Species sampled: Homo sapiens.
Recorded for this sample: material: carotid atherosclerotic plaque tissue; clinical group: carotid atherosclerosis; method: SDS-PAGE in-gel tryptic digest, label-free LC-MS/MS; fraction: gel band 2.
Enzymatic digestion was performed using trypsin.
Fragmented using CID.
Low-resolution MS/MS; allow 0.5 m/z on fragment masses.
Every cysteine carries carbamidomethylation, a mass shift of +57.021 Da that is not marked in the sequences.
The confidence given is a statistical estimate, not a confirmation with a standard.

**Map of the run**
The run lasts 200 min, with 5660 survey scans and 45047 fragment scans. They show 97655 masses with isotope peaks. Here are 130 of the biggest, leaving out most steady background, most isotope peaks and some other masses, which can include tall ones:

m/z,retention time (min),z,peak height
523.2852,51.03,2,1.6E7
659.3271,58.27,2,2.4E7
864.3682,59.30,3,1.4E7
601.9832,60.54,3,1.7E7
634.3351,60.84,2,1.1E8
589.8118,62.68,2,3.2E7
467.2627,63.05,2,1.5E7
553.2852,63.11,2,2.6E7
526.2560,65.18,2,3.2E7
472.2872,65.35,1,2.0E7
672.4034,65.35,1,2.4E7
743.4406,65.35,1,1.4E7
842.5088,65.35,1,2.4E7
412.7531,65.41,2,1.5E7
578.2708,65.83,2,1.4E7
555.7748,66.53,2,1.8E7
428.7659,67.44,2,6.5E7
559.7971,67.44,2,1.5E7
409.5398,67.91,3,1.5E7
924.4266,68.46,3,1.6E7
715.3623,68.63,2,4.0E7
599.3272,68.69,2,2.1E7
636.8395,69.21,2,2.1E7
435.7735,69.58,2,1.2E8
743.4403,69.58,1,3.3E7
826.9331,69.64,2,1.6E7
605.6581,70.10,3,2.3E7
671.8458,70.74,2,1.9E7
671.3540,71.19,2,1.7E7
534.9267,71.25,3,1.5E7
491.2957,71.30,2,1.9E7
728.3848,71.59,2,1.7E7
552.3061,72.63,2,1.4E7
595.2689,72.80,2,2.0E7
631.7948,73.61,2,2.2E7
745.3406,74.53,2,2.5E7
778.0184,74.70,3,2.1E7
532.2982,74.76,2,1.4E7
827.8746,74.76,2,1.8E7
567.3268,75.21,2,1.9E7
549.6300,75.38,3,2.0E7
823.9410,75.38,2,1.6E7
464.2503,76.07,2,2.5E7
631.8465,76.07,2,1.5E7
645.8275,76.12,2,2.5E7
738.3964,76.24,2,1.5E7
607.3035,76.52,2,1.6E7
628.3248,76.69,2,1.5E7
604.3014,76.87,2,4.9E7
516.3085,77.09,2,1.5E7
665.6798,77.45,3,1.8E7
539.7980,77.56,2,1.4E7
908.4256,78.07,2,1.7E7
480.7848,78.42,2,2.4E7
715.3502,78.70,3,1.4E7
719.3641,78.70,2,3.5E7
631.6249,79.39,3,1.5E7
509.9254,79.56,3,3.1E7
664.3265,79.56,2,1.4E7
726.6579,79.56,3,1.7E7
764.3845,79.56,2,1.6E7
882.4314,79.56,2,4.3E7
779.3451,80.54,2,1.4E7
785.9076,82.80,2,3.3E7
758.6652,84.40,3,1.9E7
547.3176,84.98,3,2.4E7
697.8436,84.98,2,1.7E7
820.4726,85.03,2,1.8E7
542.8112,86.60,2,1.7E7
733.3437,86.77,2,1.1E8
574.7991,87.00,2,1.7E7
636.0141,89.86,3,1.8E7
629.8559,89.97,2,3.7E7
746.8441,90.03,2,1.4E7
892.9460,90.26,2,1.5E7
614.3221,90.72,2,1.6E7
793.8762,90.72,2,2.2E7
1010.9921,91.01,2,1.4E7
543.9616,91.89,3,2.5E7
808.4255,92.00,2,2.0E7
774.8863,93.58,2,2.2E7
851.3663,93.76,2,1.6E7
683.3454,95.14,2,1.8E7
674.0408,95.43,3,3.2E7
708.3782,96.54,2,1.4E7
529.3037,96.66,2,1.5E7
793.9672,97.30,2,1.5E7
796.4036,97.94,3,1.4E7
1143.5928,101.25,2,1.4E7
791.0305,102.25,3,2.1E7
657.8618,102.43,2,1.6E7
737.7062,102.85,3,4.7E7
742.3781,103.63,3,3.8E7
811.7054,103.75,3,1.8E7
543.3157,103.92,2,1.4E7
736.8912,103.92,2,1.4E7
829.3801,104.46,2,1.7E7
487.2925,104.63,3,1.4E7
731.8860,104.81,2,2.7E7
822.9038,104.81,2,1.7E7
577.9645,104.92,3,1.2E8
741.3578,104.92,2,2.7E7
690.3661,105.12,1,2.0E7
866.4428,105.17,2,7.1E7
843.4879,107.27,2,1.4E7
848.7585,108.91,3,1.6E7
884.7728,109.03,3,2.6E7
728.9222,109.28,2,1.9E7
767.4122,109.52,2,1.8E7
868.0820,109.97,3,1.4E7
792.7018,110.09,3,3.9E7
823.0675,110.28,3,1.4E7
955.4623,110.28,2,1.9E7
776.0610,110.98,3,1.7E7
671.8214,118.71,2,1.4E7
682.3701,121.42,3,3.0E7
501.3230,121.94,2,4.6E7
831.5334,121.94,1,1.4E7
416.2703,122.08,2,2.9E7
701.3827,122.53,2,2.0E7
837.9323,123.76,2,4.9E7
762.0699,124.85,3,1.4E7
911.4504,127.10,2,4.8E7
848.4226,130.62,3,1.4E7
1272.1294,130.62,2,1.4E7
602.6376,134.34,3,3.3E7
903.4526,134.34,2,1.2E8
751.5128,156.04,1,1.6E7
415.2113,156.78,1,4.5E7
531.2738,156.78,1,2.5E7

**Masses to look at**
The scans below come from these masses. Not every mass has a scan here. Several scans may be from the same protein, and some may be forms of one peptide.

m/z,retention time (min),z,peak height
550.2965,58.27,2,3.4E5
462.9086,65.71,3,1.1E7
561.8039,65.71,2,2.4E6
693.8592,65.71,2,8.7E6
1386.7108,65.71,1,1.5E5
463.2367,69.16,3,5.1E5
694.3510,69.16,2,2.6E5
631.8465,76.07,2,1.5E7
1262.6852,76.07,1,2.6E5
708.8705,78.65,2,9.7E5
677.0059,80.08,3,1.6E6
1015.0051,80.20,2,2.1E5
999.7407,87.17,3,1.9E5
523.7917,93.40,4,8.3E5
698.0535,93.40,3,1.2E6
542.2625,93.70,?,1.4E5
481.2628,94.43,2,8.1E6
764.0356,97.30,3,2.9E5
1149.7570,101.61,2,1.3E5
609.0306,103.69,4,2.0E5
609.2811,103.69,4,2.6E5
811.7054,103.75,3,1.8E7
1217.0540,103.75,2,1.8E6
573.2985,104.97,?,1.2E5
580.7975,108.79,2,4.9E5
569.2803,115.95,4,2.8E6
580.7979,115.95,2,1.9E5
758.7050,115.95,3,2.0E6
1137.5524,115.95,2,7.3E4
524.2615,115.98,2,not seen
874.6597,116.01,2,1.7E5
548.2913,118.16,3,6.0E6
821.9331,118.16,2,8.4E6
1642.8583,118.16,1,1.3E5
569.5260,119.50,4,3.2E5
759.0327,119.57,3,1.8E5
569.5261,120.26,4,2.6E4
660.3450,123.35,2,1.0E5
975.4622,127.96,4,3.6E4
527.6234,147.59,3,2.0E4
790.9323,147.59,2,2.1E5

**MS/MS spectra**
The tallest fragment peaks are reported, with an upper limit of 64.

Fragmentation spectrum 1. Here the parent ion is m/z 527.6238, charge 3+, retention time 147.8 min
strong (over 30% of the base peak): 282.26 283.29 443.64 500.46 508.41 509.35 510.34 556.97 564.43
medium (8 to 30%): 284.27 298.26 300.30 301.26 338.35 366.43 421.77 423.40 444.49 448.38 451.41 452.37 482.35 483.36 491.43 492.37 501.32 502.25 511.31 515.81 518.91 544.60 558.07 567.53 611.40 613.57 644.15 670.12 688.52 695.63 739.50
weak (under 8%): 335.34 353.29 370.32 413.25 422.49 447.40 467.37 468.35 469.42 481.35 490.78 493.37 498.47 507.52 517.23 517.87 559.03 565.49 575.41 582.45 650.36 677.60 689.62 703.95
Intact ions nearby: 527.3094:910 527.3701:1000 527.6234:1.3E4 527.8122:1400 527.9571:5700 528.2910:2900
Leading candidate: ELLLLLM[Oxidation]QYLCR, probability 0.99
From: Adipocyte enhancer-binding protein 1 (AEBP1, Q8IUX7)
Peak assignments: 335.34: y2, 421.77: b7++, 443.64: y6++, 448.38: y3, 469.42: b4, 500.46: y7++, 556.97: y8++, 564.43: b5-H2O, 565.49: b5-H2O M+1, 567.53: b9++, 582.45: b5, 611.40: y4, 613.57: y9++, 670.12: y10++, 703.95: b11++, 739.50: y5

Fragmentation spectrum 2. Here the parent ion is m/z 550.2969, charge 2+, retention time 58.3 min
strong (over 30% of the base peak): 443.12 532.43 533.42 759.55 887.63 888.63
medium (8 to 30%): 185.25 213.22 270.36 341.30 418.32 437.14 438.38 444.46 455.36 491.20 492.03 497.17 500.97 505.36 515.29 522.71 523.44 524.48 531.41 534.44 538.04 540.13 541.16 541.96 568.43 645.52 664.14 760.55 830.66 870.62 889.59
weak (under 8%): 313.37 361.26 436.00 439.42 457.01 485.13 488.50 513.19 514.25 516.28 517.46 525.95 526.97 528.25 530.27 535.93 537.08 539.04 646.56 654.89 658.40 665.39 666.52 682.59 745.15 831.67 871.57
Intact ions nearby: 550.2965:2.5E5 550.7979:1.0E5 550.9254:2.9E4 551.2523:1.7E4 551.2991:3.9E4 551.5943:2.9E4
Leading candidate: VLGANLNGGER, probability 0.99
From: Adipocyte enhancer-binding protein 1 (AEBP1, Q8IUX7)
Peak assignments: 185.25: a2, 213.22: b2, 270.36: b3, 313.37: a4, 341.30: b4, 361.26: y3, 418.32: y4, 438.38: b5-NH3, 439.42: b5-NH3 M+1, 444.46: y9++, 455.36: b5, 500.97: y10++, 532.43: y5, 568.43: b6, 645.52: y6, 646.56: y6 M+1, 682.59: b7, 759.55: y7, 760.55: y7 M+1, 830.66: y8, 831.67: y8 M+1, 887.63: y9, 888.63: y9 M+1

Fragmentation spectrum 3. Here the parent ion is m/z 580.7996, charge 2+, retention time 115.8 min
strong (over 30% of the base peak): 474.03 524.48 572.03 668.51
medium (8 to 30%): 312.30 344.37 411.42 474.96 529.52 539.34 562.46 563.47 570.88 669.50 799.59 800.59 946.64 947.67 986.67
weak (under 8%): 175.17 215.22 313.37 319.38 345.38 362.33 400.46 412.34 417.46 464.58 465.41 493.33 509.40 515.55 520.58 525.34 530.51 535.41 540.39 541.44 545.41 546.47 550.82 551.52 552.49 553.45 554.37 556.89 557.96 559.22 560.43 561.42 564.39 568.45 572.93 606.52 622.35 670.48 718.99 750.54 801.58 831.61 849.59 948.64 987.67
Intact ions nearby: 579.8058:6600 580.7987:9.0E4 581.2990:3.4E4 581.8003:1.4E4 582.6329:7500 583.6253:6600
Leading candidate: LTFMEQVHR, probability 0.99
From: Adipocyte enhancer-binding protein 1 (AEBP1, Q8IUX7)
Peak assignments: 215.22: b2, 312.30: y2, 344.37: b3-H2O, 362.33: b3, 411.42: y3, 412.34: y3 M+1, 474.03: y7++, 493.33: b4, 524.48: y8++, 539.34: y4, 540.39: y4 M+1, 572.03: precursor-H2O++, 622.35: b5, 668.51: y5, 669.50: y5 M+1, 750.54: b6, 799.59: y6, 800.59: y6 M+1, 831.61: b7-H2O, 849.59: b7, 946.64: y7, 947.67: y7 M+1, 986.67: b8, 987.67: b8 M+1

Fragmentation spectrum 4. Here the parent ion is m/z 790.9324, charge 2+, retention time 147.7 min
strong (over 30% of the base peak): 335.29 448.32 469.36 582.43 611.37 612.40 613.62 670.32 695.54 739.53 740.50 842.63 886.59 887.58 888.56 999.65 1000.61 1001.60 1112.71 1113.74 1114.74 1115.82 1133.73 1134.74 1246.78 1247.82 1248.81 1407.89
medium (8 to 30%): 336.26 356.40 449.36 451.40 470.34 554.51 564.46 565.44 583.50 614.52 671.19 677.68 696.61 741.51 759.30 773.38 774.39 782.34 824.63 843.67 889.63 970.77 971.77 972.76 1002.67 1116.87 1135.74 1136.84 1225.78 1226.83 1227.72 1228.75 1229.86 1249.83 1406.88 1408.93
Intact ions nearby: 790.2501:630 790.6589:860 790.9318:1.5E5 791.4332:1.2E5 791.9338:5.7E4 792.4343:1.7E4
The same neutral mass as scan 1, in a different charge state and at about the same time. The peaks in common include that scan's b4, b5, y2, y3, y4, y5 and y9++.
Leading candidate: ELLLLLM[Oxidation]QYLCR, probability 0.99
From: Adipocyte enhancer-binding protein 1 (AEBP1, Q8IUX7)
Peak assignments: 335.29: y2, 356.40: b3, 448.32: y3, 449.36: y3 M+1, 451.40: b4-H2O, 469.36: b4, 470.34: b4 M+1, 554.51: a5, 564.46: b5-H2O, 582.43: b5, 583.50: b5 M+1, 611.37: y4, 613.62: y9++, 695.54: b6, 696.61: b6 M+1, 739.53: y5, 782.34: precursor-H2O++, 824.63: b7-H2O, 842.63: b7, 886.59: y6, 970.77: b8, 999.65: y7, 1112.71: y8, 1133.73: b9, 1225.78: y9, 1228.75: b10-H2O, 1229.86: b10-NH3, 1246.78: b10, 1406.88: b11

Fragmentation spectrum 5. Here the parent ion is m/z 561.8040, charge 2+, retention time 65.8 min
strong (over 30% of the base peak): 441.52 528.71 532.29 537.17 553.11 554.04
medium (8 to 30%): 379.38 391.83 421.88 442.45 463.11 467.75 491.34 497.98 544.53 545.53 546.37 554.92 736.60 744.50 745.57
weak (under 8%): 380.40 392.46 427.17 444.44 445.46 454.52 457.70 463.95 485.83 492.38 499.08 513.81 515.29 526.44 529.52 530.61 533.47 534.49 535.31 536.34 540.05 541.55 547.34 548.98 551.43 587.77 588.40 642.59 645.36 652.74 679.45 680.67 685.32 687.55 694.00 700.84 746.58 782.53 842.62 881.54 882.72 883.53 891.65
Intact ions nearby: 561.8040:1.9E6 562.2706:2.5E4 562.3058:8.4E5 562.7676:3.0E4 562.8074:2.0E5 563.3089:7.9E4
Leading candidate: AGIHGNEVLGR, probability 0.99
From: Adipocyte enhancer-binding protein 1 (AEBP1, Q8IUX7)
Peak assignments: 379.38: b4, 380.40: b4 M+1, 441.52: y8++, 444.44: y4, 497.98: y9++, 532.29: b6-H2O, 553.11: precursor-H2O++, 679.45: b7, 687.55: y6, 744.50: y7, 745.57: y7 M+1, 881.54: y8, 882.72: y8 M+1, 891.65: b9

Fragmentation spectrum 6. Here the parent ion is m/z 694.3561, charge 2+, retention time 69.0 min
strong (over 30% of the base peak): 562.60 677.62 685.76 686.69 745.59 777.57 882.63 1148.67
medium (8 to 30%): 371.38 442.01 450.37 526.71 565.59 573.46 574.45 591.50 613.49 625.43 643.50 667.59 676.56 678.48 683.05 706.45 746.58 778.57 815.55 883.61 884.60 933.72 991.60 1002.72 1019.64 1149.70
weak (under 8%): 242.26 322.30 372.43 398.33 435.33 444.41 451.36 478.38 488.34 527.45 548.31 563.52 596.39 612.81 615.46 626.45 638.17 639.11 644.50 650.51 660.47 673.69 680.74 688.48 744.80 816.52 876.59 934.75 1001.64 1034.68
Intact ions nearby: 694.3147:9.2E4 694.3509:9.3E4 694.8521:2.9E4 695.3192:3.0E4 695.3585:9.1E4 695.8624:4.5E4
Leading candidate: YTAGIHGN[Deamidated]EVLGR, probability 0.98
From: Adipocyte enhancer-binding protein 1 (AEBP1, Q8IUX7)
Peak assignments: 442.01: y8++, 444.41: y4, 478.38: a5, 488.34: b5-H2O, 562.60: y11++, 573.46: y5, 615.46: a6, 625.43: b6-H2O, 643.50: b6, 644.50: b6 M+1, 685.76: precursor-H2O++, 688.48: y6, 745.59: y7, 746.58: y7 M+1, 815.55: b8, 816.52: b8 M+1, 882.63: y8, 883.61: y8 M+1, 1034.68: y10-H2O

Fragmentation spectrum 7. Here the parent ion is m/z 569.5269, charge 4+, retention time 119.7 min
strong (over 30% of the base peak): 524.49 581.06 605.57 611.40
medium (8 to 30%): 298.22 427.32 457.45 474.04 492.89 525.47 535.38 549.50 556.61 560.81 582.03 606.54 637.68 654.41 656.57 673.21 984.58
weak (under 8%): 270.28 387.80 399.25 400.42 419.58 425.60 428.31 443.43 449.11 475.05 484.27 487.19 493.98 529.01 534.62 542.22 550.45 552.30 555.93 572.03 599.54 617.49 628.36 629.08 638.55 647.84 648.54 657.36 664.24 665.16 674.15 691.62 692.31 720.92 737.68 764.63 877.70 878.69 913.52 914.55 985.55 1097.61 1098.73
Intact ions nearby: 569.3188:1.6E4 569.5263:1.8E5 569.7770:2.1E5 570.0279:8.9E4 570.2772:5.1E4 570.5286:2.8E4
Leading candidate: EWEN[Deamidated]NKEALLTFMEQVHR, probability 0.55; else EWENN[Deamidated]KEALLTFMEQVHR, probability 0.45
Too few site-determining ions to place the modification firmly.
From: Adipocyte enhancer-binding protein 1 (AEBP1, Q8IUX7)
Peak assignments under the best match: 298.22: b2-H2O, 474.04: y7++, 524.49: y8++, 542.22: b4-H2O, 549.50: b9-H2O++, 581.06: y9++, 611.40: y15+++, 637.68: y10++, 654.41: y16+++, 656.57: b11-H2O++, 673.21: y11++

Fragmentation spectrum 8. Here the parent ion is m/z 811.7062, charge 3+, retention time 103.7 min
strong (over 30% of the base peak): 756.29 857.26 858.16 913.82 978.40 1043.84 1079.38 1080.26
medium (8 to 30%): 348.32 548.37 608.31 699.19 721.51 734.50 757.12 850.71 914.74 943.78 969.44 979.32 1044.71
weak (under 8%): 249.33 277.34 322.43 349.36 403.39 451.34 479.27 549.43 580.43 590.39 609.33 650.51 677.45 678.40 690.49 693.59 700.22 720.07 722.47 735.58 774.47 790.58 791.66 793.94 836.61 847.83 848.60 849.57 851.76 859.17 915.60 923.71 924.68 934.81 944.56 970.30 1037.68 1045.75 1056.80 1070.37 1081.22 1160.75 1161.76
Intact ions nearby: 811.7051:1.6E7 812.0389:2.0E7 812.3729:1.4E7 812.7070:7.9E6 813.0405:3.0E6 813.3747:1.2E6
Leading candidate: IYAMEISDNPGEHELGEPEFR, probability 0.99
From: Adipocyte enhancer-binding protein 1 (AEBP1, Q8IUX7)
Peak assignments: 249.33: a2, 277.34: b2, 322.43: y2, 348.32: b3, 451.34: y3, 479.27: b4, 548.37: y4, 549.43: y4 M+1, 580.43: a5, 590.39: b5-H2O, 608.31: b5, 650.51: y11++, 677.45: y5, 678.40: y5 M+1, 699.19: y12++, 721.51: b6, 722.47: b6 M+1, 734.50: y6, 735.58: y6 M+1, 756.29: y13++, 790.58: b7-H2O, 791.66: b7-H2O M+1, 793.94: b14++, 850.71: b15++, 857.26: y15++, 913.82: y16++, 943.78: b17++, 978.40: y17++, 1037.68: b9, 1043.84: y18++, 1056.80: b19++, 1079.38: y19++, 1160.75: y20++

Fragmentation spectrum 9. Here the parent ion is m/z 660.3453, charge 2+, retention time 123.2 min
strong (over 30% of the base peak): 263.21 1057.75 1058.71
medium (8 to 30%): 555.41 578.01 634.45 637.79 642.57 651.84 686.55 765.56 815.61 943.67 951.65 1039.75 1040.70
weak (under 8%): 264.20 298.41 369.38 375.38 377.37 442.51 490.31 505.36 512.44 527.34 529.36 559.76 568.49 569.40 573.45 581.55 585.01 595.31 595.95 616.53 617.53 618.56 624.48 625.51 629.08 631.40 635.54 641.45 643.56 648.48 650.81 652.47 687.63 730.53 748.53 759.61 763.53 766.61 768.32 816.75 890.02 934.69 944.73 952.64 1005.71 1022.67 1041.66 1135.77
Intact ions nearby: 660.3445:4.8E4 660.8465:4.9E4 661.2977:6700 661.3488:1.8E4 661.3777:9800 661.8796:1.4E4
Leading candidate: AIIAWMEKNPF, probability 0.99
From: Adipocyte enhancer-binding protein 1 (AEBP1, Q8IUX7)
Peak assignments: 263.21: y2, 298.41: b3, 369.38: b4, 377.37: y3, 505.36: y4, 555.41: b5, 568.49: y9++, 578.01: b10++, 634.45: y5, 635.54: y5 M+1, 686.55: b6, 687.63: b6 M+1, 765.56: y6, 766.61: y6 M+1, 815.61: b7, 816.75: b7 M+1, 943.67: b8, 944.73: b8 M+1, 951.65: y7, 952.64: y7 M+1, 1005.71: y8-NH3, 1022.67: y8, 1039.75: b9-H2O, 1040.70: b9-NH3, 1041.66: b9-NH3 M+1, 1057.75: b9, 1058.71: b9 M+1, 1135.77: y9

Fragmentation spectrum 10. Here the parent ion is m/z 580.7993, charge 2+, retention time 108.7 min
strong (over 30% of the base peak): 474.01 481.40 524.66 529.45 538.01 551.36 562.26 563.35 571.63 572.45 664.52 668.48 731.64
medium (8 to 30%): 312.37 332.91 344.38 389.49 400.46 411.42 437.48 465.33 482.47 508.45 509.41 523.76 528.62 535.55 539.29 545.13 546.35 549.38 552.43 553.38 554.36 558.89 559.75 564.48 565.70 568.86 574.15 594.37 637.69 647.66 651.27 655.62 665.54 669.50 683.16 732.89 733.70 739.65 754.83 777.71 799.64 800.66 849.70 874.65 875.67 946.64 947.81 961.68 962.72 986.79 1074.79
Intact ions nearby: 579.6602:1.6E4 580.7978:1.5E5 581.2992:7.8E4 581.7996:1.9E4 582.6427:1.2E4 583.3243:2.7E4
The same precursor as scan 3, but 7 min earlier. The peaks in common include scan 3's y2, y3, y4, y5, y6, y7, y7++ and y8++.
Leading candidate: LTFMEQVHR, probability 0.99
From: Adipocyte enhancer-binding protein 1 (AEBP1, Q8IUX7)
Peak assignments: 312.37: y2, 344.38: b3-H2O, 400.46: y6++, 411.42: y3, 474.01: y7++, 524.66: y8++, 539.29: y4, 571.63: precursor-H2O++, 668.48: y5, 669.50: y5 M+1, 799.64: y6, 800.66: y6 M+1, 849.70: b7, 946.64: y7, 947.81: y7 M+1, 986.79: b8

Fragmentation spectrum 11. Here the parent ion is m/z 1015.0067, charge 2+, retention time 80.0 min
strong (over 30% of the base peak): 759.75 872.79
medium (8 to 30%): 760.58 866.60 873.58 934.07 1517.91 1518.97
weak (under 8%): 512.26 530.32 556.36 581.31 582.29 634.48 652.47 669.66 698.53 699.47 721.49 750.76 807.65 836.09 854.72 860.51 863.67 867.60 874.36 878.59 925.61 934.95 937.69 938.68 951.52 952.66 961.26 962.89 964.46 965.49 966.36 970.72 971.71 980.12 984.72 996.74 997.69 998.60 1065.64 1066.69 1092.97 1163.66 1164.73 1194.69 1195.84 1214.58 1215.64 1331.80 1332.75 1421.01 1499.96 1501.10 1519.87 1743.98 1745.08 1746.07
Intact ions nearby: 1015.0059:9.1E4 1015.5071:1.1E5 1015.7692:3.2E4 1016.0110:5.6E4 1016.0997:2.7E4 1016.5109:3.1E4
Leading candidate: VWPEPPEEKAPAPAPEER, probability 0.99
From: Adipocyte enhancer-binding protein 1 (AEBP1, Q8IUX7)
Peak assignments: 581.31: a5, 698.53: y6, 699.47: y6 M+1, 759.75: y14++, 866.60: y8, 867.60: y8 M+1, 872.79: y16++, 937.69: y9, 938.68: y9 M+1, 1065.64: y10, 1066.69: y10 M+1, 1163.66: b10, 1164.73: b10 M+1, 1194.69: y11, 1195.84: y11 M+1, 1331.80: b12, 1332.75: b12 M+1, 1517.91: y14, 1518.97: y14 M+1, 1743.98: y16, 1745.08: y16 M+1

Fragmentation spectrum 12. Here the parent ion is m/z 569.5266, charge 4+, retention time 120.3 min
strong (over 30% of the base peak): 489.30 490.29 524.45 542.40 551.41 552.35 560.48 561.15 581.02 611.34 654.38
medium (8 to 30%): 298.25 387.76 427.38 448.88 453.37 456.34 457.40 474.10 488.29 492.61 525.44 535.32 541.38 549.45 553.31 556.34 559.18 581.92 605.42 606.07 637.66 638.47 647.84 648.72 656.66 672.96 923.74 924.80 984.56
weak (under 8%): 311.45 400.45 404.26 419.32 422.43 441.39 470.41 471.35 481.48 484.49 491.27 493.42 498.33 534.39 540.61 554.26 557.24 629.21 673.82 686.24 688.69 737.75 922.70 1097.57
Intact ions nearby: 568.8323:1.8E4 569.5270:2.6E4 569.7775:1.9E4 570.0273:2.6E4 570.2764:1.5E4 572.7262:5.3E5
Leading candidate: EWENN[Deamidated]KEALLTFMEQVHR, probability 0.60; else EWENNKEALLTFMEQ[Deamidated]VHR, probability 0.15; else EWEN[Deamidated]NKEALLTFMEQVHR, probability 0.15
Too few site-determining ions to place the modification firmly.
From: Adipocyte enhancer-binding protein 1 (AEBP1, Q8IUX7)
Peak assignments under the best match: 298.25: b2-H2O, 387.76: y9+++, 524.45: y8++, 549.45: b9-H2O++, 559.18: b4, 581.02: y9++, 611.34: y15+++, 637.66: y10++, 654.38: y16+++, 672.96: y11++, 1097.57: b9-H2O

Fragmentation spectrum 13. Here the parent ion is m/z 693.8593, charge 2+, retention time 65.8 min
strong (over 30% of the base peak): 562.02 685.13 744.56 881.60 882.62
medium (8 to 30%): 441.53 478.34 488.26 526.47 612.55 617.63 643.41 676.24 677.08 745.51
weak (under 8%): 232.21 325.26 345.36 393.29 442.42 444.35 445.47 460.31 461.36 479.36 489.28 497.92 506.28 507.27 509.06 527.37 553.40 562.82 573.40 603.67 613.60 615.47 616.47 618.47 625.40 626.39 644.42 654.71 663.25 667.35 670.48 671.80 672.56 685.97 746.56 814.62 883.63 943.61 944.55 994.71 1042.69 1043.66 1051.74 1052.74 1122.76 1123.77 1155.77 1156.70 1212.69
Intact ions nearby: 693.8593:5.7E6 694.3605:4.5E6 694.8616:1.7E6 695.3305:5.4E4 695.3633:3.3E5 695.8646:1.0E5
Compared with scan 6, the neutral mass is about 0.99 Da lighter. The peaks in common include scan 6's b6, y4, y5 and y8++.
Leading candidate: YTAGIHGNEVLGR, probability 0.99
From: Adipocyte enhancer-binding protein 1 (AEBP1, Q8IUX7)
Peak assignments: 232.21: y2, 345.36: y3, 393.29: b4, 441.53: y8++, 444.35: y4, 445.47: y4 M+1, 478.34: a5, 488.26: b5-H2O, 489.28: b5-H2O M+1, 497.92: y9++, 526.47: y10++, 562.02: y11++, 573.40: y5, 612.55: y12++, 615.47: a6, 625.40: b6-H2O, 643.41: b6, 644.42: b6 M+1, 670.48: y6-NH3, 685.13: precursor-H2O++, 744.56: y7, 745.51: y7 M+1, 814.62: b8, 881.60: y8, 882.62: y8 M+1, 943.61: b9, 944.55: b9 M+1, 994.71: y9, 1042.69: b10, 1043.66: b10 M+1, 1051.74: y10, 1052.74: y10 M+1, 1122.76: y11, 1155.77: b11, 1156.70: b11 M+1, 1212.69: b12

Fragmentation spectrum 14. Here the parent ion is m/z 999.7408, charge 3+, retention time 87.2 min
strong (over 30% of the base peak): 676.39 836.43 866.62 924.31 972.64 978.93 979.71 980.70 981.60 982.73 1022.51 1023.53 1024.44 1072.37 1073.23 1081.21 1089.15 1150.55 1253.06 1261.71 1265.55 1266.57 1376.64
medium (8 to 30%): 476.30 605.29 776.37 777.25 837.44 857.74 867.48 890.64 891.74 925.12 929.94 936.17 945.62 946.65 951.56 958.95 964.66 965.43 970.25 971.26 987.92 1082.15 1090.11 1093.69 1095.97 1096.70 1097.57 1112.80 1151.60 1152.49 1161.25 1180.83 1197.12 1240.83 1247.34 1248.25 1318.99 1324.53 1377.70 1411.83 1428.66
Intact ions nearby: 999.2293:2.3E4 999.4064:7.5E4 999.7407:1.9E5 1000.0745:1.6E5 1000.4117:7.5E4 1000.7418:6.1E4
Leading candidate: GRLN[Deamidated]M[Oxidation]QTGATEDDYYDGAWCAEDDAR, probability 0.40; else GRLNM[Oxidation]QTGATEDDYYDGAWCAEDDAR with an M+1 precursor, probability 0.40; else GRLNM[Oxidation]Q[Deamidated]TGATEDDYYDGAWCAEDDAR, probability 0.15
From: Adipocyte enhancer-binding protein 1 (AEBP1, Q8IUX7)
Peak assignments under the best match: 476.30: y4, 605.29: y5, 676.39: y6, 776.37: b14-H2O++, 836.43: y7, 837.44: y7 M+1, 924.31: b16++, 946.65: b9, 1022.51: y8, 1023.53: y8 M+1, 1150.55: y10, 1151.60: y10 M+1, 1197.12: b21++, 1261.71: b22++, 1265.55: y11, 1266.57: y11 M+1, 1318.99: b23++, 1376.64: b24++, 1428.66: y12

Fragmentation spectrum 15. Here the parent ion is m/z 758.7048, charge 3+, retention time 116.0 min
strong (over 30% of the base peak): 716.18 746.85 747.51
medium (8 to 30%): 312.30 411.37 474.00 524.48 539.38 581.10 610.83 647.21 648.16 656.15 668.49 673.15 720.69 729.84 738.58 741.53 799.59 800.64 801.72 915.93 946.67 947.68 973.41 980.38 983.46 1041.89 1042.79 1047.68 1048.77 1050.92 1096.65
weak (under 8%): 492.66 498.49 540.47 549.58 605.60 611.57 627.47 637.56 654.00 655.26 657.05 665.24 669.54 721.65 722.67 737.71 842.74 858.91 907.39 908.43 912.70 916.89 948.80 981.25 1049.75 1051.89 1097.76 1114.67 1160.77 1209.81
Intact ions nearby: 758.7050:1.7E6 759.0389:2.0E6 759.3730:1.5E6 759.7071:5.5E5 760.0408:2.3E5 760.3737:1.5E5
Compared with scan 3, this peptide measures about 1113.51 Da heavier. The two peak together, so the shorter may have broken off the longer in the ion source. Recurring here: that scan's y2, y3, y4, y5, y6, y7, y7++ and y8++.
Leading candidate: EWENNKEALLTFMEQVHR, probability 0.99
From: Adipocyte enhancer-binding protein 1 (AEBP1, Q8IUX7)
Peak assignments: 312.30: y2, 411.37: y3, 474.00: y7++, 524.48: y8++, 539.38: y4, 540.47: y4 M+1, 581.10: y9++, 610.83: y15+++, 637.56: y10++, 656.15: b11-H2O++, 665.24: b11++, 668.49: y5, 669.54: y5 M+1, 673.15: y11++, 716.18: y17+++, 737.71: y12++, 738.58: b12++, 799.59: y6, 800.64: y6 M+1, 858.91: y14++, 915.93: y15++, 946.67: y7, 947.68: y7 M+1, 980.38: y16++, 983.46: b8-H2O, 1041.89: b17-H2O++, 1047.68: y8, 1048.77: y8 M+1, 1050.92: b17++, 1096.65: b9-H2O, 1097.76: b9-H2O M+1, 1114.67: b9, 1160.77: y9, 1209.81: b10-H2O

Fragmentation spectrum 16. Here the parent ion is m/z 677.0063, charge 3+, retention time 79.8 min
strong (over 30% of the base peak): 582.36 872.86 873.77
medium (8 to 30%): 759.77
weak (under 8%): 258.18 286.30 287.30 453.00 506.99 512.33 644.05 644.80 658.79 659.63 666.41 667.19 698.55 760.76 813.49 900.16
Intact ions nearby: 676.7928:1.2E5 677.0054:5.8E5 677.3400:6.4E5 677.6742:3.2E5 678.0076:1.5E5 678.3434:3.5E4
Leading candidate: VWPEPPEEKAPAPAPEER, probability 0.60
From: Adipocyte enhancer-binding protein 1 (AEBP1, Q8IUX7), if the peptide is right
Peak assignments: 506.99: y14+++, 582.36: b10++ or y16+++, 759.77: y14++, 872.86: y16++

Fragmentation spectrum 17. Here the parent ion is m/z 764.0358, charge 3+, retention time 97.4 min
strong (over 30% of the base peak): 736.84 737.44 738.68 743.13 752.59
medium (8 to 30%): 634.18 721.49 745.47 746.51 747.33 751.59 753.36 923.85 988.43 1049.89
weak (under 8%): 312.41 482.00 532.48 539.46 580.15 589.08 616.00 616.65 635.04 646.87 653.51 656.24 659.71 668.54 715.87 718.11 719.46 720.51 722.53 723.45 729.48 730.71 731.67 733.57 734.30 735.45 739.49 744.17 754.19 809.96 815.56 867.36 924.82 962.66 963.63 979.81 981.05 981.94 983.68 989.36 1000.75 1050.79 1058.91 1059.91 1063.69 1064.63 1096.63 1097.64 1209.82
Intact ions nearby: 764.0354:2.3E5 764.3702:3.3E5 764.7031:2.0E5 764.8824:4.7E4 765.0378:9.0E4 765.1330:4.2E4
Against scan 15, this peptide measures about 15.99 Da heavier. Recurring here: that scan's b12++, y2, y4 and y5. Shifted by that mass, divided by the ion's charge: scan 15's y6 to 815.56, y7 to 962.66, y8 to 1063.69, y9++ to 589.08, y12++ to 745.47.
Leading candidate: EWENNKEALLTFM[Oxidation]EQVHR, probability 0.99
From: Adipocyte enhancer-binding protein 1 (AEBP1, Q8IUX7)
Peak assignments: 312.41: y2, 539.46: y4, 589.08: y9++, 668.54: y5, 721.49: y17+++, 738.68: b12++, 745.47: y12++, 815.56: y6, 923.85: y15++, 962.66: y7, 963.63: y7 M+1, 988.43: y16++, 1049.89: b17-H2O++, 1063.69: y8, 1064.63: y8 M+1

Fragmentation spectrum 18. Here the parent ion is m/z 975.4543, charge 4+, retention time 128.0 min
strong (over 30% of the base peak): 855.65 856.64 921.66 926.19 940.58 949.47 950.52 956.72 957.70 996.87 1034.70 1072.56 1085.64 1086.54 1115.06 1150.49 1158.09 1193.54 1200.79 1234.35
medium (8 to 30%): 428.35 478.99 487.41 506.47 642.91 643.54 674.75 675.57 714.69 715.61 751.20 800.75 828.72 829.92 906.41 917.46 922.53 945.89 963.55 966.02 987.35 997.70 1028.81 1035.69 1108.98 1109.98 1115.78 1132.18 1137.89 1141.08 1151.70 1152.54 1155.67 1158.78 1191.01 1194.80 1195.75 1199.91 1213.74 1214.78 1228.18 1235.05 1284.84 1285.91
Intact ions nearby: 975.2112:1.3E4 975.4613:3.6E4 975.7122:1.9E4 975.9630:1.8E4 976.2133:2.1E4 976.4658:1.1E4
Leading candidate: TPTQ[Deamidated]EQLLAAAMAAARGEDEDEVSEAQETPDHAIFR, probability 0.40; else TPTQEQ[Deamidated]LLAAAMAAARGEDEDEVSEAQETPDHAIFR, probability 0.30
Too few site-determining ions to place the modification firmly.
From: Adipocyte enhancer-binding protein 1 (AEBP1, Q8IUX7), if the peptide is right
Peak assignments under the best match: 428.35: y7++, 478.99: y8++, 506.47: y4, 643.54: y5, 751.20: y13++, 800.75: y14++, 855.65: y7, 856.64: y7 M+1, 949.47: y26+++, 956.72: y8, 957.70: y8 M+1, 987.35: y17++, 996.87: y28+++, 1028.81: b20++, 1085.64: y9, 1132.18: b32+++, 1137.89: y20++, 1150.49: b22++, 1193.54: b34+++, 1195.75: y10-H2O, 1213.74: y10, 1214.78: y10 M+1, 1284.84: y11, 1285.91: y11 M+1

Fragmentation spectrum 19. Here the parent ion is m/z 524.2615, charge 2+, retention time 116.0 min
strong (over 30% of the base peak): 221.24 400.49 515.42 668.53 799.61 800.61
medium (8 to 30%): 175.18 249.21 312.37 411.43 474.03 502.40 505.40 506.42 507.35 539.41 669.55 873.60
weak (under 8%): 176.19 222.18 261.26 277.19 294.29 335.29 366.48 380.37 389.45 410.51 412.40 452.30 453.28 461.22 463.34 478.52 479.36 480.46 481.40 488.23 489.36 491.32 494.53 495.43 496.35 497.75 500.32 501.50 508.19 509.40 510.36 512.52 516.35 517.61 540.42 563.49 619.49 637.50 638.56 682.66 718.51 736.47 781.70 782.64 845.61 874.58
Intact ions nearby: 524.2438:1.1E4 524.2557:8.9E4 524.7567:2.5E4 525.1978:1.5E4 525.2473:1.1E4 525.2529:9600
Against scan 10, the neutral mass is about 113.08 Da lighter. Shared peaks include scan 10's y2, y3, y4, y5, y6, y6++ and y7++. Shifted by that mass: scan 10's b7 to 736.47 (b6 here), b8 to 873.60 (b7 here).
Leading candidate: TFMEQVHR, probability 0.90
From: Adipocyte enhancer-binding protein 1 (AEBP1, Q8IUX7)
Peak assignments: 175.18: y1, 221.24: a2, 249.21: b2, 294.29: y2-H2O, 312.37: y2, 380.37: b3, 400.49: y6++, 411.43: y3, 412.40: y3 M+1, 474.03: y7++, 491.32: b4-H2O, 509.40: b4, 510.36: b4 M+1, 515.42: precursor-H2O++, 539.41: y4, 540.42: y4 M+1, 619.49: b5-H2O, 637.50: b5, 668.53: y5, 669.55: y5 M+1, 718.51: b6-H2O, 736.47: b6, 799.61: y6, 800.61: y6 M+1, 845.61: a7, 873.60: b7, 874.58: b7 M+1

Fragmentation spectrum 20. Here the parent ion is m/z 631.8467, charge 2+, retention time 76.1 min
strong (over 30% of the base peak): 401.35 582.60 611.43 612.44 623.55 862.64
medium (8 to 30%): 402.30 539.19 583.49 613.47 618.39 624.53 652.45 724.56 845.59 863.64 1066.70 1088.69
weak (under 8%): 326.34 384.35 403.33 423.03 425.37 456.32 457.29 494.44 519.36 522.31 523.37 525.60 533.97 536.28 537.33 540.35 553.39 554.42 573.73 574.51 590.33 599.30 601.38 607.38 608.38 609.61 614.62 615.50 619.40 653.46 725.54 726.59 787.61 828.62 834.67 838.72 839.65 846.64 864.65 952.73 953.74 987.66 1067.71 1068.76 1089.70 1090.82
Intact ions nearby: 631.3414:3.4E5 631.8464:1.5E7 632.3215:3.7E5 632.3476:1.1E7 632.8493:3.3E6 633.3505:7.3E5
Leading candidate: VPNNNLPIPER, probability 0.99
From: Adipocyte enhancer-binding protein 1 (AEBP1, Q8IUX7)
Peak assignments: 401.35: y3, 402.30: y3 M+1, 425.37: b4, 522.31: b5-NH3, 523.37: b5-NH3 M+1, 533.97: y9++, 582.60: y10++, 611.43: y5, 612.44: y5 M+1, 652.45: b6, 653.46: b6 M+1, 724.56: y6, 725.54: y6 M+1, 838.72: y7, 839.65: y7 M+1, 845.59: b8-NH3, 846.64: b8-NH3 M+1, 862.64: b8, 863.64: b8 M+1, 952.73: y8, 953.74: y8 M+1, 1066.70: y9, 1067.71: y9 M+1, 1088.69: b10, 1089.70: b10 M+1

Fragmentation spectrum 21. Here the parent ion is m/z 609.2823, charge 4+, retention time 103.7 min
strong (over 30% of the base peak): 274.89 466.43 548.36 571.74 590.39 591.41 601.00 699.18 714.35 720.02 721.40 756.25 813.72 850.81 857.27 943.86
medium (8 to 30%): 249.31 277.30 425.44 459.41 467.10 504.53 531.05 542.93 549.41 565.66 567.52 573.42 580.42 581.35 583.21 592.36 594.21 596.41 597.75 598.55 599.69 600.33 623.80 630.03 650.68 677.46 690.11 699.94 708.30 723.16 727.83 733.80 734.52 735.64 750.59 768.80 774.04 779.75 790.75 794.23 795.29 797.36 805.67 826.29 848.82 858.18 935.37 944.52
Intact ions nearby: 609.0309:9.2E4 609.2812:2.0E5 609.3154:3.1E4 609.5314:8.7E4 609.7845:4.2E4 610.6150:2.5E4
Against scan 8, the neutral mass is about 1.00 Da heavier. The peaks in common include scan 8's b17++, y4, y5, y6, y11++, y12++, y13++ and y15++.
Leading candidate: IYAMEISDN[Deamidated]PGEHELGEPEFR, probability 0.55; else IYAMEISDNPGEHELGEPEFR with an M+1 precursor, probability 0.35
Deamidation and a 13C precursor both add about 1 Da.
From: Adipocyte enhancer-binding protein 1 (AEBP1, Q8IUX7)
Peak assignments under the best match: 249.31: a2, 274.89: y4++, 277.30: b2, 466.43: y12+++, 548.36: y4, 549.41: y4 M+1, 590.39: b5-H2O, 650.68: y11++, 677.46: y5, 699.18: y12++, 721.40: b6, 734.52: y6, 735.64: y6 M+1, 756.25: y13++, 813.72: y14++, 850.81: b15++, 857.27: y15++, 943.86: b17++

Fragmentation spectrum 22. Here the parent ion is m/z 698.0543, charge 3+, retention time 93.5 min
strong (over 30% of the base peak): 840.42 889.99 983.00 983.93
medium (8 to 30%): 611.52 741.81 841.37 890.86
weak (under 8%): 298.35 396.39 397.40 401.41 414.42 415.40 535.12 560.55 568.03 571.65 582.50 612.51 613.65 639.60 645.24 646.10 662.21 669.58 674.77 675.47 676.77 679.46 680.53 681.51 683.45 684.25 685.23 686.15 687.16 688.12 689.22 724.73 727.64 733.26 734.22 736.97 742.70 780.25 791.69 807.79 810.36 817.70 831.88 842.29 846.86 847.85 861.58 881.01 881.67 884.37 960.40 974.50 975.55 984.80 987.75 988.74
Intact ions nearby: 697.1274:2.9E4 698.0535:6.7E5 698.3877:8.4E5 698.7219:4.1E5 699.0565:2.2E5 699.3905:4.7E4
Leading candidate: KWVPYRVPNNNLPIPER, probability 0.99
From: Adipocyte enhancer-binding protein 1 (AEBP1, Q8IUX7)
Peak assignments: 414.42: b3, 415.40: b3 M+1, 611.52: y5, 612.51: y5 M+1, 741.81: b12++, 840.42: y14++, 889.99: y15++, 983.00: y16++

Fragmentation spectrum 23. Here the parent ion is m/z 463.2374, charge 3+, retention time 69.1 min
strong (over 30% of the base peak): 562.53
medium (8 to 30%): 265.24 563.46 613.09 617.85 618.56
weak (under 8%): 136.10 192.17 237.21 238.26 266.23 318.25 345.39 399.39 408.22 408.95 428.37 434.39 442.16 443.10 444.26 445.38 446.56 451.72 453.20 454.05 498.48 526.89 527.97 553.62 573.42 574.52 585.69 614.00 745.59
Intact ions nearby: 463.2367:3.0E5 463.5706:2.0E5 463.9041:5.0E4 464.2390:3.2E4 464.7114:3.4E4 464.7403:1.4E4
Same neutral mass as scan 6, at another charge and at about the same time. Recurring here: that scan's y4, y5, y8++ and y11++.
Leading candidate: YTAGIHGN[Deamidated]EVLGR, probability 0.95
From: Adipocyte enhancer-binding protein 1 (AEBP1, Q8IUX7)
Peak assignments: 237.21: a2, 265.24: b2, 399.39: b8-H2O++, 408.22: b8++, 442.16: y8++, 444.26: y4, 526.89: y10++, 562.53: y11++, 573.42: y5, 574.52: y5 M+1, 613.09: y12++

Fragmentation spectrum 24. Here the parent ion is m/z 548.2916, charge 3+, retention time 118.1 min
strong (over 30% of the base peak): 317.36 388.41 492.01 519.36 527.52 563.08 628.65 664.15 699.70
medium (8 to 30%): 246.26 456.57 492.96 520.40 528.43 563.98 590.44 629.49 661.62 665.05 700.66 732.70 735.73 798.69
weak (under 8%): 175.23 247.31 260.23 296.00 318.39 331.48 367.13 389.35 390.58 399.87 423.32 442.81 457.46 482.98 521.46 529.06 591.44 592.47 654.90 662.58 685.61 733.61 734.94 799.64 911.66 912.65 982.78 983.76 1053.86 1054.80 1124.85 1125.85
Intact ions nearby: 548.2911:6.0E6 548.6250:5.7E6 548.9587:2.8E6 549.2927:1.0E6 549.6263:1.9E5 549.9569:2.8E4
Leading candidate: TPTQEQLLAAAMAAAR, probability 0.99
From: Adipocyte enhancer-binding protein 1 (AEBP1, Q8IUX7)
Peak assignments: 175.23: y1, 246.26: y2, 296.00: y6++, 317.36: y3, 331.48: y7++, 367.13: y8++, 388.41: y4, 389.35: y4 M+1, 456.57: b8++, 492.01: b9++, 519.36: y5, 520.40: y5 M+1, 527.52: b10++, 563.08: b11++, 590.44: y6, 591.44: y6 M+1, 628.65: b12++, 661.62: y7, 662.58: y7 M+1, 664.15: b13++, 699.70: b14++, 732.70: y8, 733.61: y8 M+1, 734.94: b15++, 798.69: b7, 799.64: b7 M+1, 911.66: b8, 912.65: b8 M+1, 982.78: b9, 983.76: b9 M+1, 1053.86: b10, 1124.85: b11, 1125.85: b11 M+1

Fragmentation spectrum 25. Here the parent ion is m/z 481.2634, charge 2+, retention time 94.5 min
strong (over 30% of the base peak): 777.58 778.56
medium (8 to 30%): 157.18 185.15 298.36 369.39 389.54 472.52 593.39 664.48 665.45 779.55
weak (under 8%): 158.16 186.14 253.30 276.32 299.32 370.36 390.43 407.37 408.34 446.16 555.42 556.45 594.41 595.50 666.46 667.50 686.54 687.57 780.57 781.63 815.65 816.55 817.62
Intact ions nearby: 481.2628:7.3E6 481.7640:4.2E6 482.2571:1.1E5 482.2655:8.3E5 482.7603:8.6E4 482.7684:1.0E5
Compared with scan 9, the neutral mass is about 358.16 Da lighter. Shared peaks include scan 9's b3, b4, b5, b6 and b7. Shifted by that mass: scan 9's y5 to 276.32 (y2 here), y6 to 407.37 (y3 here), y7 to 593.39 (y4 here), y8 to 664.48 (y5 here), y9 to 777.58 (y6 here).
Leading candidate: AIIAWMEK, probability 0.99
From: Adipocyte enhancer-binding protein 1 (AEBP1, Q8IUX7)
Peak assignments: 157.18: a2, 185.15: b2, 276.32: y2, 298.36: b3, 369.39: b4, 389.54: y6++, 407.37: y3, 408.34: y3 M+1, 472.52: precursor-H2O++, 555.42: b5, 556.45: b5 M+1, 593.39: y4, 594.41: y4 M+1, 664.48: y5, 686.54: b6, 777.58: y6, 815.65: b7, 816.55: b7 M+1

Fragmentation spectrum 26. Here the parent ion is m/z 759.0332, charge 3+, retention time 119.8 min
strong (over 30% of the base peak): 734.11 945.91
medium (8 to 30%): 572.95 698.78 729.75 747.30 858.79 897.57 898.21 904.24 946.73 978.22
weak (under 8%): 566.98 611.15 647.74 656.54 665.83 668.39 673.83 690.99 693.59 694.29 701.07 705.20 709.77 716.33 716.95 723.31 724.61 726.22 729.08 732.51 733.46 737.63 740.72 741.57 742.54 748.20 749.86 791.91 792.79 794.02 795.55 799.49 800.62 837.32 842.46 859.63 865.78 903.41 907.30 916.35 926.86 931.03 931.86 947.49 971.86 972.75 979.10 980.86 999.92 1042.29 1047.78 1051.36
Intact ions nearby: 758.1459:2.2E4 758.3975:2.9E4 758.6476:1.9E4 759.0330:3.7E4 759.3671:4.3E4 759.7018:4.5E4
Leading candidate: EWENN[Deamidated]KEALLTFMEQVHR, probability 0.50; else EWEN[Deamidated]NKEALLTFMEQVHR, probability 0.40
Too few site-determining ions to place the modification firmly.
From: Adipocyte enhancer-binding protein 1 (AEBP1, Q8IUX7)
Peak assignments under the best match: 668.39: y5, 799.49: y6, 800.62: y6 M+1, 858.79: y14++

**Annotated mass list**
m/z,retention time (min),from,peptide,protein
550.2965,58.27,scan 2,VLGANLNGGER,AEBP1
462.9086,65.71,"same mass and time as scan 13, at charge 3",YTAGIHGNEVLGR,AEBP1
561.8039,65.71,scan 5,AGIHGNEVLGR,AEBP1
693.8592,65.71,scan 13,YTAGIHGNEVLGR,AEBP1
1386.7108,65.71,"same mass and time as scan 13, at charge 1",YTAGIHGNEVLGR,AEBP1
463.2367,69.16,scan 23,YTAGIHGN[Deamidated]EVLGR,AEBP1
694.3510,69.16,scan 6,YTAGIHGN[Deamidated]EVLGR,AEBP1
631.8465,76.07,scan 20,VPNNNLPIPER,AEBP1
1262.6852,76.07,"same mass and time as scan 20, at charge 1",VPNNNLPIPER,AEBP1
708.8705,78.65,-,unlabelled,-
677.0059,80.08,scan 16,VWPEPPEEKAPAPAPEER (uncertain),"AEBP1, if the peptide is right"
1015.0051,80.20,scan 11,VWPEPPEEKAPAPAPEER,AEBP1
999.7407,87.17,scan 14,GRLN[Deamidated]M[Oxidation]QTGATEDDYYDGAWCAEDDAR (modification uncertain),AEBP1
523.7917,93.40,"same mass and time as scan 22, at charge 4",KWVPYRVPNNNLPIPER,AEBP1
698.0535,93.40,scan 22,KWVPYRVPNNNLPIPER,AEBP1
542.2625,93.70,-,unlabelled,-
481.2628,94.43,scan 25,AIIAWMEK,AEBP1
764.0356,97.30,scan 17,EWENNKEALLTFM[Oxidation]EQVHR,AEBP1
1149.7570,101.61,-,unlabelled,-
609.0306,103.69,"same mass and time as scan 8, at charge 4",IYAMEISDNPGEHELGEPEFR,AEBP1
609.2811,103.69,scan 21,IYAMEISDN[Deamidated]PGEHELGEPEFR (uncertain),AEBP1
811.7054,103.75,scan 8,IYAMEISDNPGEHELGEPEFR,AEBP1
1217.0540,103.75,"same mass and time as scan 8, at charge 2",IYAMEISDNPGEHELGEPEFR,AEBP1
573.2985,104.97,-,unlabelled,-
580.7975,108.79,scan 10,LTFMEQVHR,AEBP1
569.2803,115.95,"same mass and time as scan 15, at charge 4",EWENNKEALLTFMEQVHR,AEBP1
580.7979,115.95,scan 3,LTFMEQVHR,AEBP1
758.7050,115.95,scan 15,EWENNKEALLTFMEQVHR,AEBP1
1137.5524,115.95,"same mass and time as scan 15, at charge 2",EWENNKEALLTFMEQVHR,AEBP1
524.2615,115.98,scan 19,TFMEQVHR,AEBP1
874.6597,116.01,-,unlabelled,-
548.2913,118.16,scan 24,TPTQEQLLAAAMAAAR,AEBP1
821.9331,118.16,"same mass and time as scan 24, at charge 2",TPTQEQLLAAAMAAAR,AEBP1
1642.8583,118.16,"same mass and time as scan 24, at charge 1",TPTQEQLLAAAMAAAR,AEBP1
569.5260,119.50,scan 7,EWEN[Deamidated]NKEALLTFMEQVHR (site uncertain),AEBP1
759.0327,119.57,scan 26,EWENN[Deamidated]KEALLTFMEQVHR (site uncertain),AEBP1
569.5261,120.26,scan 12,EWENN[Deamidated]KEALLTFMEQVHR (site uncertain),AEBP1
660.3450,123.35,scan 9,AIIAWMEKNPF,AEBP1
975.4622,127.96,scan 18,TPTQ[Deamidated]EQLLAAAMAAARGEDEDEVSEAQETPDHAIFR (only a guess),"AEBP1, if the peptide is right"
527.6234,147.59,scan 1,ELLLLLM[Oxidation]QYLCR,AEBP1
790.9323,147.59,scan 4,ELLLLLM[Oxidation]QYLCR,AEBP1

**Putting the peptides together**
- Scans 1, 2, 3, 4, 5, 6, 7, 8, 9, 10, 11, 12, 13, 14, 15, 17, 19, 20, 21, 22, 23, 24, 25 and 26: 15 peptides of Adipocyte enhancer-binding protein 1 (AEBP1, Q8IUX7). These scans cover residues 269-286, 415-440, 599-644, 716-732, 746-767, 778-793 and 889-906 of its 1158 residues. Scans 16 and 18 may belong here too.